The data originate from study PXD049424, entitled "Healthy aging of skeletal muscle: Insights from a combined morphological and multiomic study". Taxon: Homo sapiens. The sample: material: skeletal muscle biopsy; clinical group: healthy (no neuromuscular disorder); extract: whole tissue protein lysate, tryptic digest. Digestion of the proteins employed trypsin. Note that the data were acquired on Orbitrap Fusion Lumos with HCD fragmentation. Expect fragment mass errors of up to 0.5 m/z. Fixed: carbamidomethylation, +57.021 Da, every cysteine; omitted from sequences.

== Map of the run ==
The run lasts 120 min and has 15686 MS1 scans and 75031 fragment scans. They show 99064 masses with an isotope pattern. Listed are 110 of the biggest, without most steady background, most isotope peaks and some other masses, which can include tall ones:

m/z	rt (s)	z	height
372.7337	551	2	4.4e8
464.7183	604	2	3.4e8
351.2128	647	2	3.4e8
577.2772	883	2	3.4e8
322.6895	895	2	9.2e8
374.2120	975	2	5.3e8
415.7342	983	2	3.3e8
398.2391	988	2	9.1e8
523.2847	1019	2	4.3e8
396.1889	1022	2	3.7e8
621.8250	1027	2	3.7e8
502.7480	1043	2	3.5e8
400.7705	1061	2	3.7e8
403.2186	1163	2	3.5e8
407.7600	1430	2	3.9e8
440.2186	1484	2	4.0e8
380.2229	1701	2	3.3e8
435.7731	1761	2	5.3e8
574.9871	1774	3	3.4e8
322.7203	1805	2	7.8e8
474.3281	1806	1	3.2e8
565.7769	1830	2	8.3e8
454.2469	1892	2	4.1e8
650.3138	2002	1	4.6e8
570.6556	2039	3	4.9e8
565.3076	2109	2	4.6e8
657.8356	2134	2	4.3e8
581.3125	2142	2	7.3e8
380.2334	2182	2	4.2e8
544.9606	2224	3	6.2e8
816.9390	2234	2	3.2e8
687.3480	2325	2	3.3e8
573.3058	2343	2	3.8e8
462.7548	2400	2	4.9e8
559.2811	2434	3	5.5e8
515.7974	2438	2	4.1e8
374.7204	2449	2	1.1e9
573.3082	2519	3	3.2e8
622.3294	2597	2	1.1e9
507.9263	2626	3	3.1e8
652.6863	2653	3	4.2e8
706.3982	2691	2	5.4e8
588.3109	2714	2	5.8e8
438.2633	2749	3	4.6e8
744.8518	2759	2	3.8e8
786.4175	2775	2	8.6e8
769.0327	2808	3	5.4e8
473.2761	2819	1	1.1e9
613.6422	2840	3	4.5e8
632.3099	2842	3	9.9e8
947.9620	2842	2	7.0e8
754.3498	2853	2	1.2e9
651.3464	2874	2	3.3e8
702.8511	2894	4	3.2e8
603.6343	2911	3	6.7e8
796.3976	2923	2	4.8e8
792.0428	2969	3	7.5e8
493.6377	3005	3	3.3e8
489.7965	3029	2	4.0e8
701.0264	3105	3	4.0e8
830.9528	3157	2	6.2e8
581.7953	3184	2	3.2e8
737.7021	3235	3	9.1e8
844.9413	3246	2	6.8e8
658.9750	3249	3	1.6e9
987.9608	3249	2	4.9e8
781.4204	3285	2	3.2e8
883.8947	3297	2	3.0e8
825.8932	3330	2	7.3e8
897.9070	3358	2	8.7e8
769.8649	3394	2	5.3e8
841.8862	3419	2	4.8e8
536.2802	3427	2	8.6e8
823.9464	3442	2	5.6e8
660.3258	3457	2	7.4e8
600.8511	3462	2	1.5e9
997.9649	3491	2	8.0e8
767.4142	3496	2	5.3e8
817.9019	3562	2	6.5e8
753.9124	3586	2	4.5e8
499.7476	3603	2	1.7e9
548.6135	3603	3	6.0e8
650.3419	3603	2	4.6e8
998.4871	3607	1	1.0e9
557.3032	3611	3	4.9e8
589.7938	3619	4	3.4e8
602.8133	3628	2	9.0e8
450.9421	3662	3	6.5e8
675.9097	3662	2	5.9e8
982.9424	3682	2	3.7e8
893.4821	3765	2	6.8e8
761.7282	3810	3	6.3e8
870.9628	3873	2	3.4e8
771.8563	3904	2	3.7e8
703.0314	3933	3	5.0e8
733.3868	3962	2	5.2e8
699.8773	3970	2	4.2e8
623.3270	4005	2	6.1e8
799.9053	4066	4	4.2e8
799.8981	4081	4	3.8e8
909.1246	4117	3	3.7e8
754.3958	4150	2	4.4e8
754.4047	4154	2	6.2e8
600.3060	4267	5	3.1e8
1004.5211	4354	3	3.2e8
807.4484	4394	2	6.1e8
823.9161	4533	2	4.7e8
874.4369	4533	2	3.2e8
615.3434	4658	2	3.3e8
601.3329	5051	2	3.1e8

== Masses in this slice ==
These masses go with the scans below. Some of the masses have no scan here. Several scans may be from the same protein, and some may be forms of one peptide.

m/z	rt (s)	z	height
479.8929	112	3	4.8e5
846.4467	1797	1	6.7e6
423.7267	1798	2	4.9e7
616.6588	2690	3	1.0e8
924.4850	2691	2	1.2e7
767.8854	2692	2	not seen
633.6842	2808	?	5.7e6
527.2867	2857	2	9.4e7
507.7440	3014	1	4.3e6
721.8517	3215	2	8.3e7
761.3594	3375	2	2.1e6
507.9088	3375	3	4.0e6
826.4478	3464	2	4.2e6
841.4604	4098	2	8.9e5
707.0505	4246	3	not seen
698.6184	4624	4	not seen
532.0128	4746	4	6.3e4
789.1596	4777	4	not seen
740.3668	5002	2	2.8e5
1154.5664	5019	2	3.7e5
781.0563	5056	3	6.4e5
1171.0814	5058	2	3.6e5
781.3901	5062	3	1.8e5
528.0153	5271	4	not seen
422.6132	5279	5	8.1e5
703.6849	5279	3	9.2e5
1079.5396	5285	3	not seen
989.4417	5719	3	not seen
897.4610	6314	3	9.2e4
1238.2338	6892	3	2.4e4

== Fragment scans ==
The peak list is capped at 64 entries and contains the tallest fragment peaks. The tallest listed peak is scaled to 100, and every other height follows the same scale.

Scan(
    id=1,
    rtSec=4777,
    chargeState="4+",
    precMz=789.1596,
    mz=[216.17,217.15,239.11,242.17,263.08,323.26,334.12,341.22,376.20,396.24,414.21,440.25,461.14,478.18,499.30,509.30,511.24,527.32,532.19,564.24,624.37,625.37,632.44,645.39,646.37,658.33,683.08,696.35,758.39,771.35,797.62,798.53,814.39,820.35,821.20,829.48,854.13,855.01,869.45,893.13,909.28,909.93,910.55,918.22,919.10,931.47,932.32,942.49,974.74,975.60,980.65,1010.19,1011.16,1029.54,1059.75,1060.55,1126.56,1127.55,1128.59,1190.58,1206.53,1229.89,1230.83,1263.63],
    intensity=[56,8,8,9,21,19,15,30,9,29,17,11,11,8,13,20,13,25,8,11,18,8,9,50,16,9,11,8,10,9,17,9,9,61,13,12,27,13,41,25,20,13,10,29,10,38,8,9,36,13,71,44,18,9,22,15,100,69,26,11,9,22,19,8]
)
Putative peptide: TNFDAFPDKVAIQLNDTHPSLAIPELMR
Match probability: 0.99
Not ruled out: nothing close
From: Glycogen phosphorylase, muscle form (PYGM, P11217)
Ion assignments: 645.39 (y5), 323.26 (y5^2), 758.39 (y6 +I), 829.48 (y7 +A), 942.49 (y8 +L), 1029.54 (y9 +S), 1126.56 (y10 +P), 1263.63 (y11 +H), 632.44 (y11^2), 683.08 (y12^2 +T), 797.62 (y14^2 +ND), 854.13 (y15^2 +L), 918.22 (y16^2 +Q), 974.74 (y17^2 +I), 1010.19 (y18^2 +A), 1059.75 (y19^2 +V), 1229.89 (y22^2 +PDK), 820.35 (y22^3), 893.13 (y24^3 +AF), 931.47 (y25^3 +D), 980.65 (y26^3 +F), 216.17 (b2 +TN), 478.18 (b4 +FD), 696.35 (b6 +AF), 1206.53 (b11), 461.14 (b4-NH3), 532.19 (y14^3 or b5-NH3), 869.45 (y23^3 or b24^3), 646.37 (y5 M+1), 1127.55 (y10 M+1)

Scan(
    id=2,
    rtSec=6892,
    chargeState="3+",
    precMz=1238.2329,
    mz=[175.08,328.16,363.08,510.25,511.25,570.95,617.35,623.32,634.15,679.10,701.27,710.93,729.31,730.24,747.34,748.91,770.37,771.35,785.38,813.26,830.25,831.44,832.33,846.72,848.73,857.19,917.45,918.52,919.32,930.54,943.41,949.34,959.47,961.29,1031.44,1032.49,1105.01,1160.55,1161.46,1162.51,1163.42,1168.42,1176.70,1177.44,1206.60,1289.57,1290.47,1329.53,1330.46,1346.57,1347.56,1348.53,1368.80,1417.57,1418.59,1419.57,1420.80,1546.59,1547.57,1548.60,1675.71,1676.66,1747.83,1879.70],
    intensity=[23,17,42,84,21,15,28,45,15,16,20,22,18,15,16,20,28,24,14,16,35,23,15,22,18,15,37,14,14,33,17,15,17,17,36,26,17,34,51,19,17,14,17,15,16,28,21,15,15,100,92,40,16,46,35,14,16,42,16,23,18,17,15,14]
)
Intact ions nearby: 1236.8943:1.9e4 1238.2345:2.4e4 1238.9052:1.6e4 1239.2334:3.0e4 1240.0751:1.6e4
Putative peptide: FMLNGALTIGTMDGANVEMAEEAGEENFFIFGMR
Match probability: 0.99
Not ruled out: nothing close
From: Glycogen phosphorylase, muscle form (PYGM, P11217)
Ion assignments: 175.08 (y1 +R), 363.08 (y3 +GM), 510.25 (y4 +F), 623.32 (y5 +I), 770.37 (y6 +F), 917.45 (y7 +F), 1031.44 (y8 +N), 1160.55 (y9 +E), 1289.57 (y10 +E), 1346.57 (y11 +G), 1417.57 (y12 +A), 1546.59 (y13 +E), 1675.71 (y14 +E), 634.15 (b6), 747.34 (b7 +L), 1329.53 (y11-NH3), 729.31 (b7-H2O), 943.41 (b9-H2O), 511.25 (y4 M+1), 1032.49 (y8 M+1), 1290.47 (y10 M+1), 1330.46 (y11-NH3 M+1), 1347.56 (y11 M+1), 1418.59 (y12 M+1), 1547.57 (y13 M+1), 1676.66 (y14 M+1)

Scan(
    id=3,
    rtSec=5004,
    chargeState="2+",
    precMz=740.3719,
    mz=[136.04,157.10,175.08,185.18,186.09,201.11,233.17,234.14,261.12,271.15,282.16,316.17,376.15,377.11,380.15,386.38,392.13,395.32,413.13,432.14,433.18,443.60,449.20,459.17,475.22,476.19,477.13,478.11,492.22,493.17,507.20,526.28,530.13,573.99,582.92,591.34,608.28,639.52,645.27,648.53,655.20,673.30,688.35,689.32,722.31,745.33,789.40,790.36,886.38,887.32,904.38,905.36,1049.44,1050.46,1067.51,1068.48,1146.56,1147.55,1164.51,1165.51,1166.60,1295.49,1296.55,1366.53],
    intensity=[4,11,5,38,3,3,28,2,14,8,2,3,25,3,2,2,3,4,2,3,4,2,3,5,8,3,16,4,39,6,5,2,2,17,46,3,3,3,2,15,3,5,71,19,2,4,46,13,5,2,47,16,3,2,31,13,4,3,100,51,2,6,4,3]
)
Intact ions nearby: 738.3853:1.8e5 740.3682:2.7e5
Putative peptide: LAMPYDTPVPGYR
Match probability: 0.99
Not ruled out: nothing close
From: Glycogen phosphorylase, muscle form (PYGM, P11217)
Ion assignments: 175.08 (y1 +R), 492.22 (y4 +PGY), 591.34 (y5 +V), 688.35 (y6 +P), 789.40 (y7 +T), 904.38 (y8 +D), 1067.51 (y9 +Y), 1164.51 (y10 +P), 582.92 (y10^2), 1295.49 (y11 +M), 648.53 (y11^2), 1366.53 (y12 +A), 185.18 (b2 +LA), 316.17 (b3 +M), 413.13 (b4 +P), 475.22 (y4-NH3), 886.38 (y8-H2O), 1049.44 (y9-H2O), 1146.56 (y10-H2O), 573.99 (y10-H2O^2), 673.30 (b6-H2O), 157.10 (a2 or y1-H2O), 136.04 (Imm-Y), 476.19 (y4-NH3 M+1), 493.17 (y4 M+1), 689.32 (y6 M+1), 790.36 (y7 M+1), 905.36 (y8 M+1), 1068.48 (y9 M+1), 1165.51 (y10 M+1), 1296.55 (y11 M+1)

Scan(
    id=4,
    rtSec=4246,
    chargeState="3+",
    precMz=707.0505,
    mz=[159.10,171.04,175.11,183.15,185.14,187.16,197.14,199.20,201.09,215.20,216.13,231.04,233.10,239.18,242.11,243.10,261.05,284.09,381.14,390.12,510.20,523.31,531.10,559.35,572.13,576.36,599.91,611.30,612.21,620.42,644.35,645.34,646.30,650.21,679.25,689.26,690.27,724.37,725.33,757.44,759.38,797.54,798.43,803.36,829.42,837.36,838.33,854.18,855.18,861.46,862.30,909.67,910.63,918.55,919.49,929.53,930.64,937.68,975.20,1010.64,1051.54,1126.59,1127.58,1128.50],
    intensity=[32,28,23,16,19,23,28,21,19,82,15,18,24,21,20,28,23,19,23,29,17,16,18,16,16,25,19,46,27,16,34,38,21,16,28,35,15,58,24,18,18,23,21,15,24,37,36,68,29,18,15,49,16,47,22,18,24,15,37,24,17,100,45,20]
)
Putative peptide: VAIQLNDTHPSLAIPELMR isolated at M+1
Match probability: 0.70
Not ruled out: VAIQ[+0.9840]LNDTHPSLAIPELMR, probability 0.10; VAIQLN[+0.9840]DTHPSLAIPELMR, probability 0.05
From: Glycogen phosphorylase, muscle form (PYGM, P11217)
Ion assignments (top candidate): 175.11 (y1 +R), 645.34 (y5), 829.42 (y7 +AI), 1126.59 (y10 +PSL), 797.54 (y14^2), 854.18 (y15^2 +L), 650.21 (y17^3 +IQ), 171.04 (b2 +VA), 284.09 (b3 +I), 837.36 (b8-H2O), 646.30 (y5 M+1), 1127.58 (y10 M+1)

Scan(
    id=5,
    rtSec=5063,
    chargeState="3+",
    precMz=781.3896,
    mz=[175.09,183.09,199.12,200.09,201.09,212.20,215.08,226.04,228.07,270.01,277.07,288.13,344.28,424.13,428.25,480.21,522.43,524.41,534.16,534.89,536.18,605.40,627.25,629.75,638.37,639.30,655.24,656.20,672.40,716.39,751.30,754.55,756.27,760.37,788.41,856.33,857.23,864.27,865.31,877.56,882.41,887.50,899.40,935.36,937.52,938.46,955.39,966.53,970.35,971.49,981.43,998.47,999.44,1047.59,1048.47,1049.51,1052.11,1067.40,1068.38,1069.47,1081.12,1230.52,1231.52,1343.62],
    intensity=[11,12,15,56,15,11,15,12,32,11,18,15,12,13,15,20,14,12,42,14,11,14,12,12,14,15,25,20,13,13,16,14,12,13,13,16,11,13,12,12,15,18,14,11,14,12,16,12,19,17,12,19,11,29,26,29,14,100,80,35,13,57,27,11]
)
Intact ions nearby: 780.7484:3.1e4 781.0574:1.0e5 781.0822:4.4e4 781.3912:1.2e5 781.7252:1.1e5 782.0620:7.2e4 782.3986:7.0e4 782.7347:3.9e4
Putative peptide: NLAEN[+0.9840]ISRVLYPNDNFFEGK isolated at M+1
Match probability: 0.80
Not ruled out: N[+0.9840]LAENISRVLYPNDNFFEGK isolated at M+1, probability 0.10
From: Glycogen phosphorylase, muscle form (PYGM, P11217) (or a close relative)
Ion assignments (top candidate): 480.21 (y4), 627.25 (y5 +F), 856.33 (y7 +DN), 970.35 (y8 +N), 1067.40 (y9 +P), 1230.52 (y10 +Y), 1343.62 (y11 +L), 672.40 (y11^2), 228.07 (b2 +NL), 428.25 (b4 +AE), 899.40 (b8), 998.47 (b9 +V), 882.41 (b8-NH3), 981.43 (b9-NH3), 200.09 (a2), 857.23 (y7 M+1), 999.44 (b9 M+1), 1068.38 (y9 M+1), 1231.52 (y10 M+1)

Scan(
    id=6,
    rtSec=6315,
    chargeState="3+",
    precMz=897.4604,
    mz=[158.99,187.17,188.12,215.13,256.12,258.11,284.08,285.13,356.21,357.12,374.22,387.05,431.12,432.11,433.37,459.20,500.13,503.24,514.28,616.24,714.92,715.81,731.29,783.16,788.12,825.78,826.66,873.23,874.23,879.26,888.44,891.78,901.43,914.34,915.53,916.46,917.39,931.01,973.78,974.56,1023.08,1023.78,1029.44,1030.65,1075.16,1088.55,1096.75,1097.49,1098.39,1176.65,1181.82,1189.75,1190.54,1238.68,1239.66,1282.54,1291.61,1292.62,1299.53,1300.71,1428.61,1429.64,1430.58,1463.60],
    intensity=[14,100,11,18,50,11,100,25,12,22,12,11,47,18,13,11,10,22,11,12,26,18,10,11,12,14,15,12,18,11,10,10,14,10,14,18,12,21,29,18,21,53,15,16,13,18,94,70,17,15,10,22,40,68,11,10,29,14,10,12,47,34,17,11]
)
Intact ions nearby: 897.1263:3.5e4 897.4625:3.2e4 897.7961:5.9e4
Putative peptide: TIPWFVSDTTIHDFNWLIEQVK isolated at M+1
Match probability: 0.85
Not ruled out: nothing close
From: Damage-control phosphatase ARMT1 (ARMT1, Q9H993)
Ion assignments: 374.22 (y3 +QVK), 503.24 (y4 +E), 616.24 (y5 +I), 915.53 (y7 +WL), 1176.65 (y9 +FN), 1291.61 (y10 +D), 1428.61 (y11 +H), 714.92 (y11^2), 973.78 (y16^2), 1023.08 (y17^2 +V), 1096.75 (y18^2 +F), 1189.75 (y19^2 +W), 215.13 (b2 +TI), 356.21 (y3-H2O), 357.12 (y3-NH3), 187.17 (a2), 284.08 (a3), 1029.44 (y8 or b9-H2O), 158.99 (Imm-W), 1292.62 (y10 M+1), 1429.64 (y11 M+1)

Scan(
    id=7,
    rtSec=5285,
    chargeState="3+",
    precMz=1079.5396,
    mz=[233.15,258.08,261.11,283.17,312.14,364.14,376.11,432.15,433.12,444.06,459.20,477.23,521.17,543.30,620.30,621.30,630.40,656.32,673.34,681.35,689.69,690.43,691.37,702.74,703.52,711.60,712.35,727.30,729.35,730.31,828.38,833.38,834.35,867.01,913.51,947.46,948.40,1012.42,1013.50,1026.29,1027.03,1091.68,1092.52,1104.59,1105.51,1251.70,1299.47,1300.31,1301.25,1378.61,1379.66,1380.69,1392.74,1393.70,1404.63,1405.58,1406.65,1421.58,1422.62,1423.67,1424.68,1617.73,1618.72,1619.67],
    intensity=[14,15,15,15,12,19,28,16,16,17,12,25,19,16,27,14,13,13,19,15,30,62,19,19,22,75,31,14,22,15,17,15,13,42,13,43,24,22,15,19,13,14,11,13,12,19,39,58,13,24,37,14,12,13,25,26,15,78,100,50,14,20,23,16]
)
Putative peptide: WVDTQVVLAMPYDTPVPGYR[+0.9840]NNVVNTMR
Match probability: 0.40
Not ruled out: nothing close
From: Glycogen phosphorylase, muscle form (PYGM, P11217), if the peptide is right
Ion assignments: 521.17 (y4), 261.11 (y4^2), 620.30 (y5 +V), 833.38 (y7 +NV), 947.46 (y8 +N), 1104.59 (y9 +R[+0.9840]), 1421.58 (y12 +PGY), 711.60 (y12^2), 1617.73 (y14 +PV), 729.35 (b6), 828.38 (b7 +V), 1012.42 (b9 +LA), 1404.63 (y12-NH3), 1300.31 (b23-H2O^2), 258.08 (a2), 913.51 (a8), 621.30 (y5 M+1), 948.40 (y8 M+1), 1013.50 (b9 M+1), 1405.58 (y12-NH3 M+1), 1618.72 (y14 M+1)

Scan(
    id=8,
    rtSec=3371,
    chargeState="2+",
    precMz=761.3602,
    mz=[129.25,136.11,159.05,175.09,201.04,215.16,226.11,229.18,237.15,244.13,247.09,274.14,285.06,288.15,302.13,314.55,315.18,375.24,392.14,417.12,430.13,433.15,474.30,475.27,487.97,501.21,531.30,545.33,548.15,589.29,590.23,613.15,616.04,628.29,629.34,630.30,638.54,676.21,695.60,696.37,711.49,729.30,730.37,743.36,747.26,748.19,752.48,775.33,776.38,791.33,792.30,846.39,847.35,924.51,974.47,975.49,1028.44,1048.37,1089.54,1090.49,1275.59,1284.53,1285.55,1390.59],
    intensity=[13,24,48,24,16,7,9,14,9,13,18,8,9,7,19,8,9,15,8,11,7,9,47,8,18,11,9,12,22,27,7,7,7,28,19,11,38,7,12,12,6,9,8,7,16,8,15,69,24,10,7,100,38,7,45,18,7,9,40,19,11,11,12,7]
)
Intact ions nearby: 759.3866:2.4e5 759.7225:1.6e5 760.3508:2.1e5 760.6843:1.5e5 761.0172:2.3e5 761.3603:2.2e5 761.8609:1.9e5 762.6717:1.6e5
Putative peptide: MDWDKAWDVTVR
Match probability: 0.99
Not ruled out: nothing close
From: Glycogen phosphorylase, muscle form (PYGM, P11217)
Ion assignments: 175.09 (y1 +R), 274.14 (y2 +V), 375.24 (y3 +T), 474.30 (y4 +V), 589.29 (y5 +D), 775.33 (y6 +W), 846.39 (y7 +A), 974.47 (y8 +K), 487.97 (y8^2), 1089.54 (y9 +D), 545.33 (y9^2), 1275.59 (y10 +W), 638.54 (y10^2), 1390.59 (y11 +D), 247.09 (b2 +MD), 433.15 (b3 +W), 548.15 (b4 +D), 676.21 (b5 +K), 747.26 (b6 +A), 1048.37 (b8 +WD), 729.30 (b6-H2O), 752.48 (prec-H2O^2), 159.05 (Imm-W), 475.27 (y4 M+1), 590.23 (y5 M+1), 748.19 (b6 M+1), 776.38 (y6 M+1), 847.35 (y7 M+1), 975.49 (y8 M+1), 1090.49 (y9 M+1)

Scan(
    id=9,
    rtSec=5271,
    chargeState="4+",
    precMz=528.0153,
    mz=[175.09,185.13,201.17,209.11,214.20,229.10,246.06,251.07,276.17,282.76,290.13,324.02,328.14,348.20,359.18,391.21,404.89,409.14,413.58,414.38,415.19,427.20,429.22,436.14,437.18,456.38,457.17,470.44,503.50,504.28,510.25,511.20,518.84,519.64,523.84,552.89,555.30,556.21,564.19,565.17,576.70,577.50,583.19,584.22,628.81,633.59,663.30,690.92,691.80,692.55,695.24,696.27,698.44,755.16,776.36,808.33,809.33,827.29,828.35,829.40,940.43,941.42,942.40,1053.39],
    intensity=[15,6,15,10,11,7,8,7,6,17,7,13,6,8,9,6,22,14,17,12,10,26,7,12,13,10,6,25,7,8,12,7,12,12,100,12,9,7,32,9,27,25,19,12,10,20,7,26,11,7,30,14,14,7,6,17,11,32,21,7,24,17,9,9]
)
Putative peptide: QPDLFKDIVNMLMHHDR
Match probability: 0.99
Not ruled out: nothing close
From: Glycogen phosphorylase, muscle form (PYGM, P11217)
Ion assignments: 175.09 (y1 +R), 290.13 (y2 +D), 427.20 (y3 +H), 214.20 (y3^2), 564.19 (y4 +H), 282.76 (y4^2), 695.24 (y5 +M), 348.20 (y5^2), 808.33 (y6 +L), 404.89 (y6^2), 1053.39 (y8 +NM), 576.70 (y9^2 +V), 633.59 (y10^2 +I), 690.92 (y11^2 +D), 503.50 (y12^3 +K), 552.89 (y13^3 +F), 628.81 (y15^3 +DL), 409.14 (y3-H2O), 436.14 (b4-H2O), 437.18 (b4-NH3), 583.19 (b5-H2O), 827.29 (b7-NH3), 470.44 (b8-H2O^2 or y7^2), 523.84 (prec-H2O^4), 565.17 (y4 M+1), 696.27 (y5 M+1), 809.33 (y6 M+1)

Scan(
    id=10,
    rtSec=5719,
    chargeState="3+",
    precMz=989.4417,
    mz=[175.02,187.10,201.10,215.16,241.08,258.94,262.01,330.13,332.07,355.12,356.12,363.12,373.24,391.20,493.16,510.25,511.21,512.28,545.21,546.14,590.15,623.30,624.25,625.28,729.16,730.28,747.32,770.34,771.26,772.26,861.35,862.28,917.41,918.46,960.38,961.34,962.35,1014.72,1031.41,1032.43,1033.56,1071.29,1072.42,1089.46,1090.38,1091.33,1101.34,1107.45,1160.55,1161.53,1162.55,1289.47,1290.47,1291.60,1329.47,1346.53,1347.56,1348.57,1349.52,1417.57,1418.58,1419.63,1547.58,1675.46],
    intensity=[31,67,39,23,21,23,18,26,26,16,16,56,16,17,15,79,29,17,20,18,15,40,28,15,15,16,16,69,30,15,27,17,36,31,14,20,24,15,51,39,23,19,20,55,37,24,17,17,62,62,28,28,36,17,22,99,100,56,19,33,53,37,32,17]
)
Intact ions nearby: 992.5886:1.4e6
Compared with scan 2, the neutral mass is about 746.37 Da lighter. The peaks in common include scan 2's y5, y6, y7, y8, y9, y10, y11 and y12.
Putative peptide: TIGTMDGANVEMAEEAGEENFFIFGMR
Match probability: 0.99
Not ruled out: nothing close
From: Glycogen phosphorylase, muscle form (PYGM, P11217)
Ion assignments: 175.02 (y1 +R), 363.12 (y3 +GM), 510.25 (y4 +F), 623.30 (y5 +I), 770.34 (y6 +F), 917.41 (y7 +F), 1031.41 (y8 +N), 1160.55 (y9 +E), 1289.47 (y10 +E), 1346.53 (y11 +G), 1417.57 (y12 +A), 215.16 (b2 +TI), 373.24 (b4 +GT), 747.32 (b8), 861.35 (b9 +N), 960.38 (b10 +V), 1089.46 (b11 +E), 545.21 (b11^2), 493.16 (y4-NH3), 1329.47 (y11-NH3), 355.12 (b4-H2O), 730.28 (b8-NH3), 1072.42 (b11-NH3), 187.10 (a2), 511.21 (y4 M+1), 771.26 (y6 M+1), 862.28 (b9 M+1), 1032.43 (y8 M+1), 1090.38 (b11 M+1)

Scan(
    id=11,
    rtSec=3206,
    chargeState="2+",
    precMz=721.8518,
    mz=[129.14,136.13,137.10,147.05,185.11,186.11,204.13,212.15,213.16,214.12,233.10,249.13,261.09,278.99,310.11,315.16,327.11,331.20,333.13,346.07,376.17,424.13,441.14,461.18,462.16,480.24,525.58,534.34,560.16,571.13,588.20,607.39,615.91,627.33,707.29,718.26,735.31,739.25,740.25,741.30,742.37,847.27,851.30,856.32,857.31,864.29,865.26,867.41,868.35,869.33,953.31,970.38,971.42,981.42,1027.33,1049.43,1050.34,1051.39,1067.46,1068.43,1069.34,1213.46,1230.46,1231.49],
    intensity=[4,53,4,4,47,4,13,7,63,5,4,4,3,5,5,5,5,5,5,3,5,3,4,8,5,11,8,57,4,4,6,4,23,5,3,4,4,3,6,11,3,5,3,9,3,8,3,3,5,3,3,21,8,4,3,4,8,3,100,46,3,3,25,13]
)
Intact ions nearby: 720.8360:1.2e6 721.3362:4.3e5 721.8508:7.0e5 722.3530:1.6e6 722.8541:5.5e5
Putative peptide: VLYPNDNFFEGK
Match probability: 0.99
Not ruled out: nothing close
From: Glycogen phosphorylase, muscle form (PYGM, P11217) (or a close relative)
Ion assignments: 147.05 (y1 +K), 204.13 (y2 +G), 333.13 (y3 +E), 480.24 (y4 +F), 627.33 (y5 +F), 741.30 (y6 +N), 856.32 (y7 +D), 970.38 (y8 +N), 1067.46 (y9 +P), 534.34 (y9^2), 1230.46 (y10 +Y), 615.91 (y10^2), 213.16 (b2 +VL), 376.17 (b3 +Y), 129.14 (y1-H2O), 315.16 (y3-H2O), 953.31 (y8-NH3), 1049.43 (y9-H2O), 1050.34 (y9-NH3), 1213.46 (y10-NH3), 185.11 (a2), 136.13 (Imm-Y), 742.37 (y6 M+1), 857.31 (y7 M+1), 971.42 (y8 M+1), 1051.39 (y9-NH3 M+1), 1068.43 (y9 M+1), 1231.49 (y10 M+1)

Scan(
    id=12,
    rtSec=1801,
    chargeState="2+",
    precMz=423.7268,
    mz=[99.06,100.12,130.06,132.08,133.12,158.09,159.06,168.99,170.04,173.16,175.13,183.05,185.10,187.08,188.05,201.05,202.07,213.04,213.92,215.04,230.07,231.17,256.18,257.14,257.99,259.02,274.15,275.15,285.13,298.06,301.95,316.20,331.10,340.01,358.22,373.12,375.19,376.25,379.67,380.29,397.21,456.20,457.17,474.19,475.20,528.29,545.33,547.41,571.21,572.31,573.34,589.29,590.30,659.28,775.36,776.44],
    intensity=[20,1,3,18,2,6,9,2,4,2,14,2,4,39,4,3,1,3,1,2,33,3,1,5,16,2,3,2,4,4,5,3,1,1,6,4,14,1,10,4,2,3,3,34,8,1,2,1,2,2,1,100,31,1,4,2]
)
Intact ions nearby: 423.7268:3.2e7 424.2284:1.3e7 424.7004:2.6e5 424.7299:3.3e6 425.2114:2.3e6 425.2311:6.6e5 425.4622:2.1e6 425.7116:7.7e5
Compared with scan 8, this peptide measures about 675.27 Da lighter. Recurring here: that scan's y1, y2, y3, y4, y5 and y6. Shifted by that mass: that scan's b8 to 373.12 (b3 here).
Putative peptide: AWDVTVR
Match probability: 0.99
Not ruled out: nothing close
From: Glycogen phosphorylase, muscle form (PYGM, P11217)
Ion assignments: 175.13 (y1 +R), 274.15 (y2 +V), 375.19 (y3 +T), 474.19 (y4 +V), 589.29 (y5 +D), 775.36 (y6 +W), 257.99 (b2 +AW), 373.12 (b3 +D), 158.09 (y1-NH3), 257.14 (y2-NH3), 358.22 (y3-NH3), 456.20 (y4-H2O), 571.21 (y5-H2O), 230.07 (a2), 379.67 (y6-H2O^2 or y6-NH3^2), 159.06 (Imm-W), 376.25 (y3 M+1), 475.20 (y4 M+1), 590.30 (y5 M+1), 776.44 (y6 M+1)

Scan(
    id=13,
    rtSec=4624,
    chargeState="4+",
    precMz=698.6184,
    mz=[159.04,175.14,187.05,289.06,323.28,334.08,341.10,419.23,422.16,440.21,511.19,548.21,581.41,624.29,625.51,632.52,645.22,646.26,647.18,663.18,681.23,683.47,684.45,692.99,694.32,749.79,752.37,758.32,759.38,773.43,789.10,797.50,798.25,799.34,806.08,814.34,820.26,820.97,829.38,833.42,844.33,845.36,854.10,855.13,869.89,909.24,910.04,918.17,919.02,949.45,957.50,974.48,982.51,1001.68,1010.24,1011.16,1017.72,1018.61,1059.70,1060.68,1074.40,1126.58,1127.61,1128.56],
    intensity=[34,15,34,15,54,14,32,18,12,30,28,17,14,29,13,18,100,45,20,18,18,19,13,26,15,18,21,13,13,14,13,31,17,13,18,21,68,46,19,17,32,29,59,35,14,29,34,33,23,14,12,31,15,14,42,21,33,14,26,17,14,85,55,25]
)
Compared with scan 1, this peptide measures about 362.16 Da lighter. Recurring here: that scan's y11^2, y14^2, y15^2, y16^2, y17^2, y18^2, y19^2 and y22^3. Shifted by that mass: that scan's b6 to 334.08 (b3 here), b11 to 844.33 (b8 here).
Putative peptide: DAFPDKVAIQLNDTHPSLAIPELMR
Match probability: 0.99
Not ruled out: nothing close
From: Glycogen phosphorylase, muscle form (PYGM, P11217)
Ion assignments: 175.14 (y1 +R), 419.23 (y3 +LM), 548.21 (y4 +E), 645.22 (y5 +P), 323.28 (y5^2), 758.32 (y6 +I), 829.38 (y7 +A), 1126.58 (y10 +PSL), 632.52 (y11^2 +H), 797.50 (y14^2 +NDT), 854.10 (y15^2 +L), 918.17 (y16^2 +Q), 974.48 (y17^2 +I), 1010.24 (y18^2 +A), 1059.70 (y19^2 +V), 820.26 (y22^3 +PDK), 187.05 (b2 +DA), 334.08 (b3 +F), 773.43 (b7), 844.33 (b8 +A), 957.50 (b9 +I), 833.42 (b15^2), 1017.72 (b19^2), 1074.40 (b20^2 +I), 289.06 (y2-NH3), 159.04 (a2), 694.32 (prec-H2O^4), 646.26 (y5 M+1), 1127.61 (y10 M+1)

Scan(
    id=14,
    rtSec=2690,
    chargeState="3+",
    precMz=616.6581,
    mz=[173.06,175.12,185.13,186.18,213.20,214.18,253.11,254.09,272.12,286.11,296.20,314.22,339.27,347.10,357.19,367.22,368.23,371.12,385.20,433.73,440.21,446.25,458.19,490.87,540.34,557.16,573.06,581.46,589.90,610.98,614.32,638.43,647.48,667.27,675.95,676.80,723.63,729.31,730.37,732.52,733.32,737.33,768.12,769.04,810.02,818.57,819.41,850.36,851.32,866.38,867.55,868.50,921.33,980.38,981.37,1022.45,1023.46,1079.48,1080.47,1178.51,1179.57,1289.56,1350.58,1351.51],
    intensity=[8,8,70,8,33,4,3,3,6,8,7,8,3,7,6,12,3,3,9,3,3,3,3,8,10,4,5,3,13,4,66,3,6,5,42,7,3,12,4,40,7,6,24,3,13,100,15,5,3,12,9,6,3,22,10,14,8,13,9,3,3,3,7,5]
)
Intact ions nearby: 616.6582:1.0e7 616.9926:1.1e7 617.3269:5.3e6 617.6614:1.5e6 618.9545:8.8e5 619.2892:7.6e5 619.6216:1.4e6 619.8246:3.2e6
Putative peptide: LVTAIGDVVNHDPAVGDR
Match probability: 0.99
Not ruled out: nothing close
From: Glycogen phosphorylase, muscle form (PYGM, P11217)
Ion assignments: 175.12 (y1 +R), 347.10 (y3 +GD), 446.25 (y4 +V), 614.32 (y6 +PA), 729.31 (y7 +D), 866.38 (y8 +H), 433.73 (y8^2), 980.38 (y9 +N), 490.87 (y9^2), 1079.48 (y10 +V), 540.34 (y10^2), 1178.51 (y11 +V), 589.90 (y11^2), 647.48 (y12^2 +D), 1350.58 (y13 +G), 675.95 (y13^2), 732.52 (y14^2 +I), 768.12 (y15^2 +A), 818.57 (y16^2 +T), 213.20 (b2 +LV), 314.22 (b3 +T), 385.20 (b4 +A), 272.12 (y2-H2O), 296.20 (b3-H2O), 367.22 (b4-H2O), 185.13 (a2), 286.11 (a3), 357.19 (a4), 368.23 (b4-H2O M+1), 730.37 (y7 M+1), 867.55 (y8 M+1), 981.37 (y9 M+1), 1080.47 (y10 M+1), 1179.57 (y11 M+1), 1351.51 (y13 M+1)

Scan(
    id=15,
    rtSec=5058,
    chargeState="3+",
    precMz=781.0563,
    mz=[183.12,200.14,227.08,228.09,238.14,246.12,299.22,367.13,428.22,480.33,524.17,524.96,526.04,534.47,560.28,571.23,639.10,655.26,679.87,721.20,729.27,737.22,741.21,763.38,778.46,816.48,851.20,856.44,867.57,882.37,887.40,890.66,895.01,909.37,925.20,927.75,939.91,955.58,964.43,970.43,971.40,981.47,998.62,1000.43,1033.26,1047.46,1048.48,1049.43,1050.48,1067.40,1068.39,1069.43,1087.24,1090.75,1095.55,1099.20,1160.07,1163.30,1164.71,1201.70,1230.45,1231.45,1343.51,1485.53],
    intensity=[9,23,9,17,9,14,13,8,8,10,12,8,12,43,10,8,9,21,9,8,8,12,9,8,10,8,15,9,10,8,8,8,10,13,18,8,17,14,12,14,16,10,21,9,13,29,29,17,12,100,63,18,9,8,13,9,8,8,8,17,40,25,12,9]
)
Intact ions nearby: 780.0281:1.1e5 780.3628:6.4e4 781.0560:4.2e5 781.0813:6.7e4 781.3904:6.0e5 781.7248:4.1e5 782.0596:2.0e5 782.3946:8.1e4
Compared with scan 11, this peptide measures about 898.46 Da heavier. The peaks in common include scan 11's y4, y6, y7, y8, y9 and y10.
Putative peptide: NLAENISR[+0.9840]VLYPNDNFFEGK
Match probability: 0.90
Not ruled out: nothing close
From: Glycogen phosphorylase, muscle form (PYGM, P11217) (or a close relative)
Ion assignments: 480.33 (y4), 741.21 (y6 +NF), 856.44 (y7 +D), 970.43 (y8 +N), 1067.40 (y9 +P), 1230.45 (y10 +Y), 1343.51 (y11 +L), 228.09 (b2 +NL), 299.22 (b3 +A), 428.22 (b4 +E), 655.26 (b6 +NI), 998.62 (b9 +SR[+0.9840]V), 1048.48 (y18-H2O^2), 524.17 (b5-H2O), 882.37 (b8-NH3), 981.47 (b9-NH3), 200.14 (a2), 1068.39 (y9 M+1), 1231.45 (y10 M+1)

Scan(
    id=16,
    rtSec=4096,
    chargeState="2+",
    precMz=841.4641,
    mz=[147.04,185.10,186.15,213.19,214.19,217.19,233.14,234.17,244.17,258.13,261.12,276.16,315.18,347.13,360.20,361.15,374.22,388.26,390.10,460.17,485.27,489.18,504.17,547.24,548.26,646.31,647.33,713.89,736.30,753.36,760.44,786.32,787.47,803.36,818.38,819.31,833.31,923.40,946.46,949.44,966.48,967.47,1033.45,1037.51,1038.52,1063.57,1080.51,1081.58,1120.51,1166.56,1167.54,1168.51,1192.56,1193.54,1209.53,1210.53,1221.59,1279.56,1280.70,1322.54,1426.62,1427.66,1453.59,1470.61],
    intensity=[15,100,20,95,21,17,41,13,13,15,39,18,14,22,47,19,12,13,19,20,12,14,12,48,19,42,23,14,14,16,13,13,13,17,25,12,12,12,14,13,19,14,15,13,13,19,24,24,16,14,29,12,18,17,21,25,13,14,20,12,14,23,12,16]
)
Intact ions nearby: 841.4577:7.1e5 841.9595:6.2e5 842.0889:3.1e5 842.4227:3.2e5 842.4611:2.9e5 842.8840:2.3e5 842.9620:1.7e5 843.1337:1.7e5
Putative peptide: VIFLENYR[+0.9840]VSLAEK
Match probability: 0.90
Not ruled out: nothing close
From: Glycogen phosphorylase, muscle form (PYGM, P11217) (or a close relative)
Ion assignments: 147.04 (y1 +K), 276.16 (y2 +E), 347.13 (y3 +A), 460.17 (y4 +L), 547.24 (y5 +S), 646.31 (y6 +V), 803.36 (y7 +R[+0.9840]), 966.48 (y8 +Y), 1080.51 (y9 +N), 1209.53 (y10 +E), 1322.54 (y11 +L), 213.19 (b2 +VI), 360.20 (b3 +F), 258.13 (y2-H2O), 949.44 (y8-NH3), 1192.56 (y10-NH3), 185.10 (a2), 548.26 (y5 M+1), 647.33 (y6 M+1), 967.47 (y8 M+1), 1193.54 (y10-NH3 M+1)

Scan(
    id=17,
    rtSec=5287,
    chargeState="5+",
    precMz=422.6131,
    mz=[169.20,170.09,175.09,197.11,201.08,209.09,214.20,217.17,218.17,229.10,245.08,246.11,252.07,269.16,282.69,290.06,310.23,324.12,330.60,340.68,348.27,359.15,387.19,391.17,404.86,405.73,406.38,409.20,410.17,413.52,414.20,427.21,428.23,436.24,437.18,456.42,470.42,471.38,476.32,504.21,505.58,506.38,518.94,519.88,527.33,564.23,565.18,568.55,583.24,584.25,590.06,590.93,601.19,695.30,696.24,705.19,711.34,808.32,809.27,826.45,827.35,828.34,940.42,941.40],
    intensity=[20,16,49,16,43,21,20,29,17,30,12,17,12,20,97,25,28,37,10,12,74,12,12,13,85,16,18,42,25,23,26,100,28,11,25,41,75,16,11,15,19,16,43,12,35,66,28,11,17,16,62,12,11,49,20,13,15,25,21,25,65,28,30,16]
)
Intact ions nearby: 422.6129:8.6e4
The same neutral mass as scan 9, at another charge and at about the same time. Shared peaks include that scan's y3, y3^2, y4, y4^2, y5, y5^2, y6 and y6^2.
Putative peptide: QPDLFKDIVNMLMHHDR
Match probability: 0.99
Not ruled out: nothing close
From: Glycogen phosphorylase, muscle form (PYGM, P11217)
Ion assignments: 175.09 (y1 +R), 290.06 (y2 +D), 427.21 (y3 +H), 214.20 (y3^2), 564.23 (y4 +H), 282.69 (y4^2), 695.30 (y5 +M), 348.27 (y5^2), 808.32 (y6 +L), 404.86 (y6^2), 527.33 (y8^2 +NM), 601.19 (b5), 209.09 (b2-NH3), 324.12 (b3-NH3), 436.24 (b4-H2O), 437.18 (b4-NH3), 583.24 (b5-H2O), 711.34 (b6-H2O), 826.45 (b7-H2O), 470.42 (y7^2 or b8-H2O^2), 428.23 (y3 M+1), 565.18 (y4 M+1), 696.24 (y5 M+1)

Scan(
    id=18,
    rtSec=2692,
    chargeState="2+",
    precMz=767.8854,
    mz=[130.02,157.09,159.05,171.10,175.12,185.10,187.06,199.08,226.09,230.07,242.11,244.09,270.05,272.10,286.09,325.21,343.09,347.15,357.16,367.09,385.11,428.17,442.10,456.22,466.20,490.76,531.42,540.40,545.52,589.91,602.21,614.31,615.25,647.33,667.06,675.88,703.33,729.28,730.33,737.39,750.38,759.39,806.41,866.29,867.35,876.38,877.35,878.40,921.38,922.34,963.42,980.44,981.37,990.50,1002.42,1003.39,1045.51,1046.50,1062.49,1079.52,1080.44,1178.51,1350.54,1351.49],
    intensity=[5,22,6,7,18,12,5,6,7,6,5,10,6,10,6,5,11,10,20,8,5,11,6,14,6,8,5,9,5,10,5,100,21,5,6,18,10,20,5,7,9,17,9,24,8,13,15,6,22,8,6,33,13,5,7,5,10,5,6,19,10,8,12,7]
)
Relative to scan 14, this peptide measures about 313.20 Da lighter. The peaks in common include that scan's y9^2, y10, y10^2, y11, y11^2, y12^2, y13 and y13^2.
Putative peptide: AIGDVVNHDPAVGDR
Match probability: 0.99
Not ruled out: nothing close
From: Glycogen phosphorylase, muscle form (PYGM, P11217)
Ion assignments: 175.12 (y1 +R), 347.15 (y3 +GD), 614.31 (y6 +PAV), 729.28 (y7 +D), 866.29 (y8 +H), 980.44 (y9 +N), 490.76 (y9^2), 1079.52 (y10 +V), 540.40 (y10^2), 1178.51 (y11 +V), 589.91 (y11^2), 647.33 (y12^2 +D), 1350.54 (y13 +G), 675.88 (y13^2), 185.10 (b2 +AI), 242.11 (b3 +G), 357.16 (b4 +D), 456.22 (b5 +V), 806.41 (b8 +VNH), 921.38 (b9 +D), 272.10 (y2-H2O), 963.42 (y9-NH3), 1062.49 (y10-NH3), 990.50 (a10), 157.09 (a2 or y1-H2O), 428.17 (y4-H2O or a5), 615.25 (y6 M+1), 730.33 (y7 M+1), 867.35 (y8 M+1), 922.34 (b9 M+1), 981.37 (y9 M+1), 1080.44 (y10 M+1), 1351.49 (y13 M+1)

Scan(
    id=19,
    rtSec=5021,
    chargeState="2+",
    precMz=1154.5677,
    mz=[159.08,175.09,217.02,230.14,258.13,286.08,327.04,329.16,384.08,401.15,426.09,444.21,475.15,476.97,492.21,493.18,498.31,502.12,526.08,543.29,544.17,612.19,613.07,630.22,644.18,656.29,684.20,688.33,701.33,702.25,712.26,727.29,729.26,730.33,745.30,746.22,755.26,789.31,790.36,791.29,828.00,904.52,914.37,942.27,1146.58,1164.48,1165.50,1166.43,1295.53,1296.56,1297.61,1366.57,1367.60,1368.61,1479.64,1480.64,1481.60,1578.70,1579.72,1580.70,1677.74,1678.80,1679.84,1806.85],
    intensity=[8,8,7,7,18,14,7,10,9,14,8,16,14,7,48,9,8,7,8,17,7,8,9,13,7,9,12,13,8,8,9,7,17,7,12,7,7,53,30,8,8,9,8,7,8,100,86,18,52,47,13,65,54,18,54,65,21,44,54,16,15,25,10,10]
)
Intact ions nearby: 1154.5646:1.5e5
Putative peptide: none found

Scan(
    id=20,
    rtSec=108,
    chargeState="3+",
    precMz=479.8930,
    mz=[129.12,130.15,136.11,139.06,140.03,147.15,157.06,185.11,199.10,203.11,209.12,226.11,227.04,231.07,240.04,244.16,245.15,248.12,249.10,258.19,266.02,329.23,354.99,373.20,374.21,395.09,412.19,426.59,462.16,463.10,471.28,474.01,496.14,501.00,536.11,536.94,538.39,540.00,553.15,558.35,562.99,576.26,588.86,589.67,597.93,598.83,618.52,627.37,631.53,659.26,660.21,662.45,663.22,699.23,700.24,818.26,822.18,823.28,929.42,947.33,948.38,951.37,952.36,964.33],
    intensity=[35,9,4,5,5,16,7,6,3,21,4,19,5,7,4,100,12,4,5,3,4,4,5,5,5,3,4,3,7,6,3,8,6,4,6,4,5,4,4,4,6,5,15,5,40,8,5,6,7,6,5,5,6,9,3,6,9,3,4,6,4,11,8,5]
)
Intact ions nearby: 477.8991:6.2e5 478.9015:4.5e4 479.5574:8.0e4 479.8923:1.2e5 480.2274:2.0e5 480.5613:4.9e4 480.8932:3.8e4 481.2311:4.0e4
Putative peptide: TQ[+0.9840]QHYYEKDPK
Match probability: 0.95
Not ruled out: nothing close
From: Glycogen phosphorylase, muscle form (PYGM, P11217)
Ion assignments: 147.15 (y1 +K), 244.16 (y2 +P), 231.07 (b2 +TQ[+0.9840]), 496.14 (b4 +QH), 659.26 (b5 +Y), 822.18 (b6 +Y), 951.37 (b7 +E), 597.93 (b9^2 +KD), 129.12 (y1-H2O), 226.11 (y2-H2O), 588.86 (b9-H2O^2), 203.11 (a2), 474.01 (prec-H2O^3), 136.11 (Imm-Y), 823.28 (b6 M+1), 952.36 (b7 M+1)

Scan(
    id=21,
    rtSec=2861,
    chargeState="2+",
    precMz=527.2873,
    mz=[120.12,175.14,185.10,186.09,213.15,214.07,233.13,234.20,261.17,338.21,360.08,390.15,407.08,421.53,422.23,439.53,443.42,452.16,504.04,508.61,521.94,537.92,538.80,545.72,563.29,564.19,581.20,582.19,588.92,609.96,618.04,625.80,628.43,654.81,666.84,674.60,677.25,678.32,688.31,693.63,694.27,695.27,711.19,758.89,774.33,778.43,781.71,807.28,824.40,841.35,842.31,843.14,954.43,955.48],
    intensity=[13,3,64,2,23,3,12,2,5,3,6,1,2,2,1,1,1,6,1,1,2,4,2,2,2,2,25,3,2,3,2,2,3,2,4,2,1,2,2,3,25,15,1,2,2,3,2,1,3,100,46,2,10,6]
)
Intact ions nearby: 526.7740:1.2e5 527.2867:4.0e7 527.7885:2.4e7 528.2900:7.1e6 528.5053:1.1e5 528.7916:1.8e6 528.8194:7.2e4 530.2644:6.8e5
Against scan 16, the neutral mass is about 628.35 Da lighter. The peaks in common include that scan's b2 and b3. Shifted by that mass: scan 16's y7 to 175.14 (y1 here), y8 to 338.21 (y2 here), y9 to 452.16 (y3 here), y10 to 581.20 (y4 here), y11 to 694.27 (y5 here).
Putative peptide: VIFLENYR
Match probability: 0.90
Not ruled out: nothing close
From: Glycogen phosphorylase, muscle form (PYGM, P11217) (or a close relative)
Ion assignments: 175.14 (y1 +R), 338.21 (y2 +Y), 452.16 (y3 +N), 581.20 (y4 +E), 694.27 (y5 +L), 841.35 (y6 +F), 954.43 (y7 +I), 213.15 (b2 +VI), 360.08 (b3 +F), 563.29 (y4-H2O), 824.40 (y6-NH3), 185.10 (a2), 688.31 (a6), 120.12 (Imm-F), 582.19 (y4 M+1), 842.31 (y6 M+1), 955.48 (y7 M+1)

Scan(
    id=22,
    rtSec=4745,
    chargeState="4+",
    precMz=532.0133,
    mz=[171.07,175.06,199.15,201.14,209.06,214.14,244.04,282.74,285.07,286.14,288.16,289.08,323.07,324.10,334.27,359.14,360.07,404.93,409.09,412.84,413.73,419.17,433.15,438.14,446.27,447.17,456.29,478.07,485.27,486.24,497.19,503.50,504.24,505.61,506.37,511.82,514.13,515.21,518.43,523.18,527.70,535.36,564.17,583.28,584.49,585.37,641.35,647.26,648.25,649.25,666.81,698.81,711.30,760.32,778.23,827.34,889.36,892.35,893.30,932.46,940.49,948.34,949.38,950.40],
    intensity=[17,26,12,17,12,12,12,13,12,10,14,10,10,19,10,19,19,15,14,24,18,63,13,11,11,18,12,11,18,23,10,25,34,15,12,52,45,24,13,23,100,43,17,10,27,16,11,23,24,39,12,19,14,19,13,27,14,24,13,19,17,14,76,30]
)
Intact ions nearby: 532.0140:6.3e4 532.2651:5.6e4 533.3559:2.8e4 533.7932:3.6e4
Compared with scan 9, the neutral mass is about 15.99 Da heavier. The peaks in common include scan 9's y1 and y4. Shifted by that mass, divided by the ion's charge: that scan's y5 to 711.30, y10^2 to 641.35.
Putative peptide: QPDLFKDIVNMLM[+15.9949]HHDR
Match probability: 0.80
Not ruled out: QPDLFKDIVNM[+15.9949]LMHHDR, probability 0.15
From: Glycogen phosphorylase, muscle form (PYGM, P11217)
Ion assignments (top candidate): 175.06 (y1 +R), 564.17 (y4 +HHD), 711.30 (y5 +M[+15.9949]), 535.36 (y8^2 +NML), 641.35 (y10^2 +IV), 209.06 (b2-NH3), 323.07 (b3-H2O), 324.10 (b3-NH3), 583.28 (b5-H2O), 698.81 (y11^2 or b12-H2O^2), 827.34 (b7-NH3 or y13-H2O^2), 527.70 (prec-H2O^4)

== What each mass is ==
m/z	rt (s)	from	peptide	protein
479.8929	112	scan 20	TQ[+0.9840]QHYYEKDPK	PYGM
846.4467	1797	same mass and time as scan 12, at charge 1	AWDVTVR	PYGM
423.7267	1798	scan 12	AWDVTVR	PYGM
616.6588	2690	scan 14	LVTAIGDVVNHDPAVGDR	PYGM
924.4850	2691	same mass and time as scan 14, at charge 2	LVTAIGDVVNHDPAVGDR	PYGM
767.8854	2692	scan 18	AIGDVVNHDPAVGDR	PYGM
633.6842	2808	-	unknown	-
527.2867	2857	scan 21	VIFLENYR	PYGM (or a close relative)
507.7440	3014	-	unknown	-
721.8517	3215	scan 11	VLYPNDNFFEGK	PYGM (or a close relative)
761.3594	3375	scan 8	MDWDKAWDVTVR	PYGM
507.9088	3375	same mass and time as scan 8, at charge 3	MDWDKAWDVTVR	PYGM
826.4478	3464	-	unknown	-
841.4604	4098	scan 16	VIFLENYR[+0.9840]VSLAEK	PYGM (or a close relative)
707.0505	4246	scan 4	VAIQLNDTHPSLAIPELMR isolated at M+1 (modification uncertain)	PYGM
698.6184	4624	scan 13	DAFPDKVAIQLNDTHPSLAIPELMR	PYGM
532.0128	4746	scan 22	QPDLFKDIVNMLM[+15.9949]HHDR (site uncertain)	PYGM
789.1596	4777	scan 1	TNFDAFPDKVAIQLNDTHPSLAIPELMR	PYGM
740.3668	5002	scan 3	LAMPYDTPVPGYR	PYGM
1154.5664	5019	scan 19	unknown	-
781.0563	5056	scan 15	NLAENISR[+0.9840]VLYPNDNFFEGK	PYGM (or a close relative)
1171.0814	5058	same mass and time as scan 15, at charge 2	NLAENISR[+0.9840]VLYPNDNFFEGK	PYGM (or a close relative)
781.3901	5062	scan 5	NLAEN[+0.9840]ISRVLYPNDNFFEGK isolated at M+1 (uncertain)	PYGM (or a close relative)
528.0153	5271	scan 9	QPDLFKDIVNMLMHHDR	PYGM
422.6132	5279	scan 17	QPDLFKDIVNMLMHHDR	PYGM
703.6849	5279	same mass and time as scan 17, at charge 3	QPDLFKDIVNMLMHHDR	PYGM
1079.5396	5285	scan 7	WVDTQVVLAMPYDTPVPGYR[+0.9840]NNVVNTMR (only a guess)	PYGM, if the peptide is right
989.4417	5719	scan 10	TIGTMDGANVEMAEEAGEENFFIFGMR	PYGM
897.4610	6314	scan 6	TIPWFVSDTTIHDFNWLIEQVK isolated at M+1	ARMT1
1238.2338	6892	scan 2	FMLNGALTIGTMDGANVEMAEEAGEENFFIFGMR	PYGM

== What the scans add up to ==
- Scans 1, 2, 3, 4, 5, 8, 9, 10, 11, 12, 13, 14, 15, 16, 17, 18, 20, 21 and 22: 16 peptides of Glycogen phosphorylase, muscle form (PYGM, P11217). These scans cover residues 71-81, 223-235, 271-290, 325-352, 360-371, 623-640, 643-656, 682-715 and 755-771 of its 842 residues. 4 of the peptides could also come from a close relative. Scan 7 may belong here too.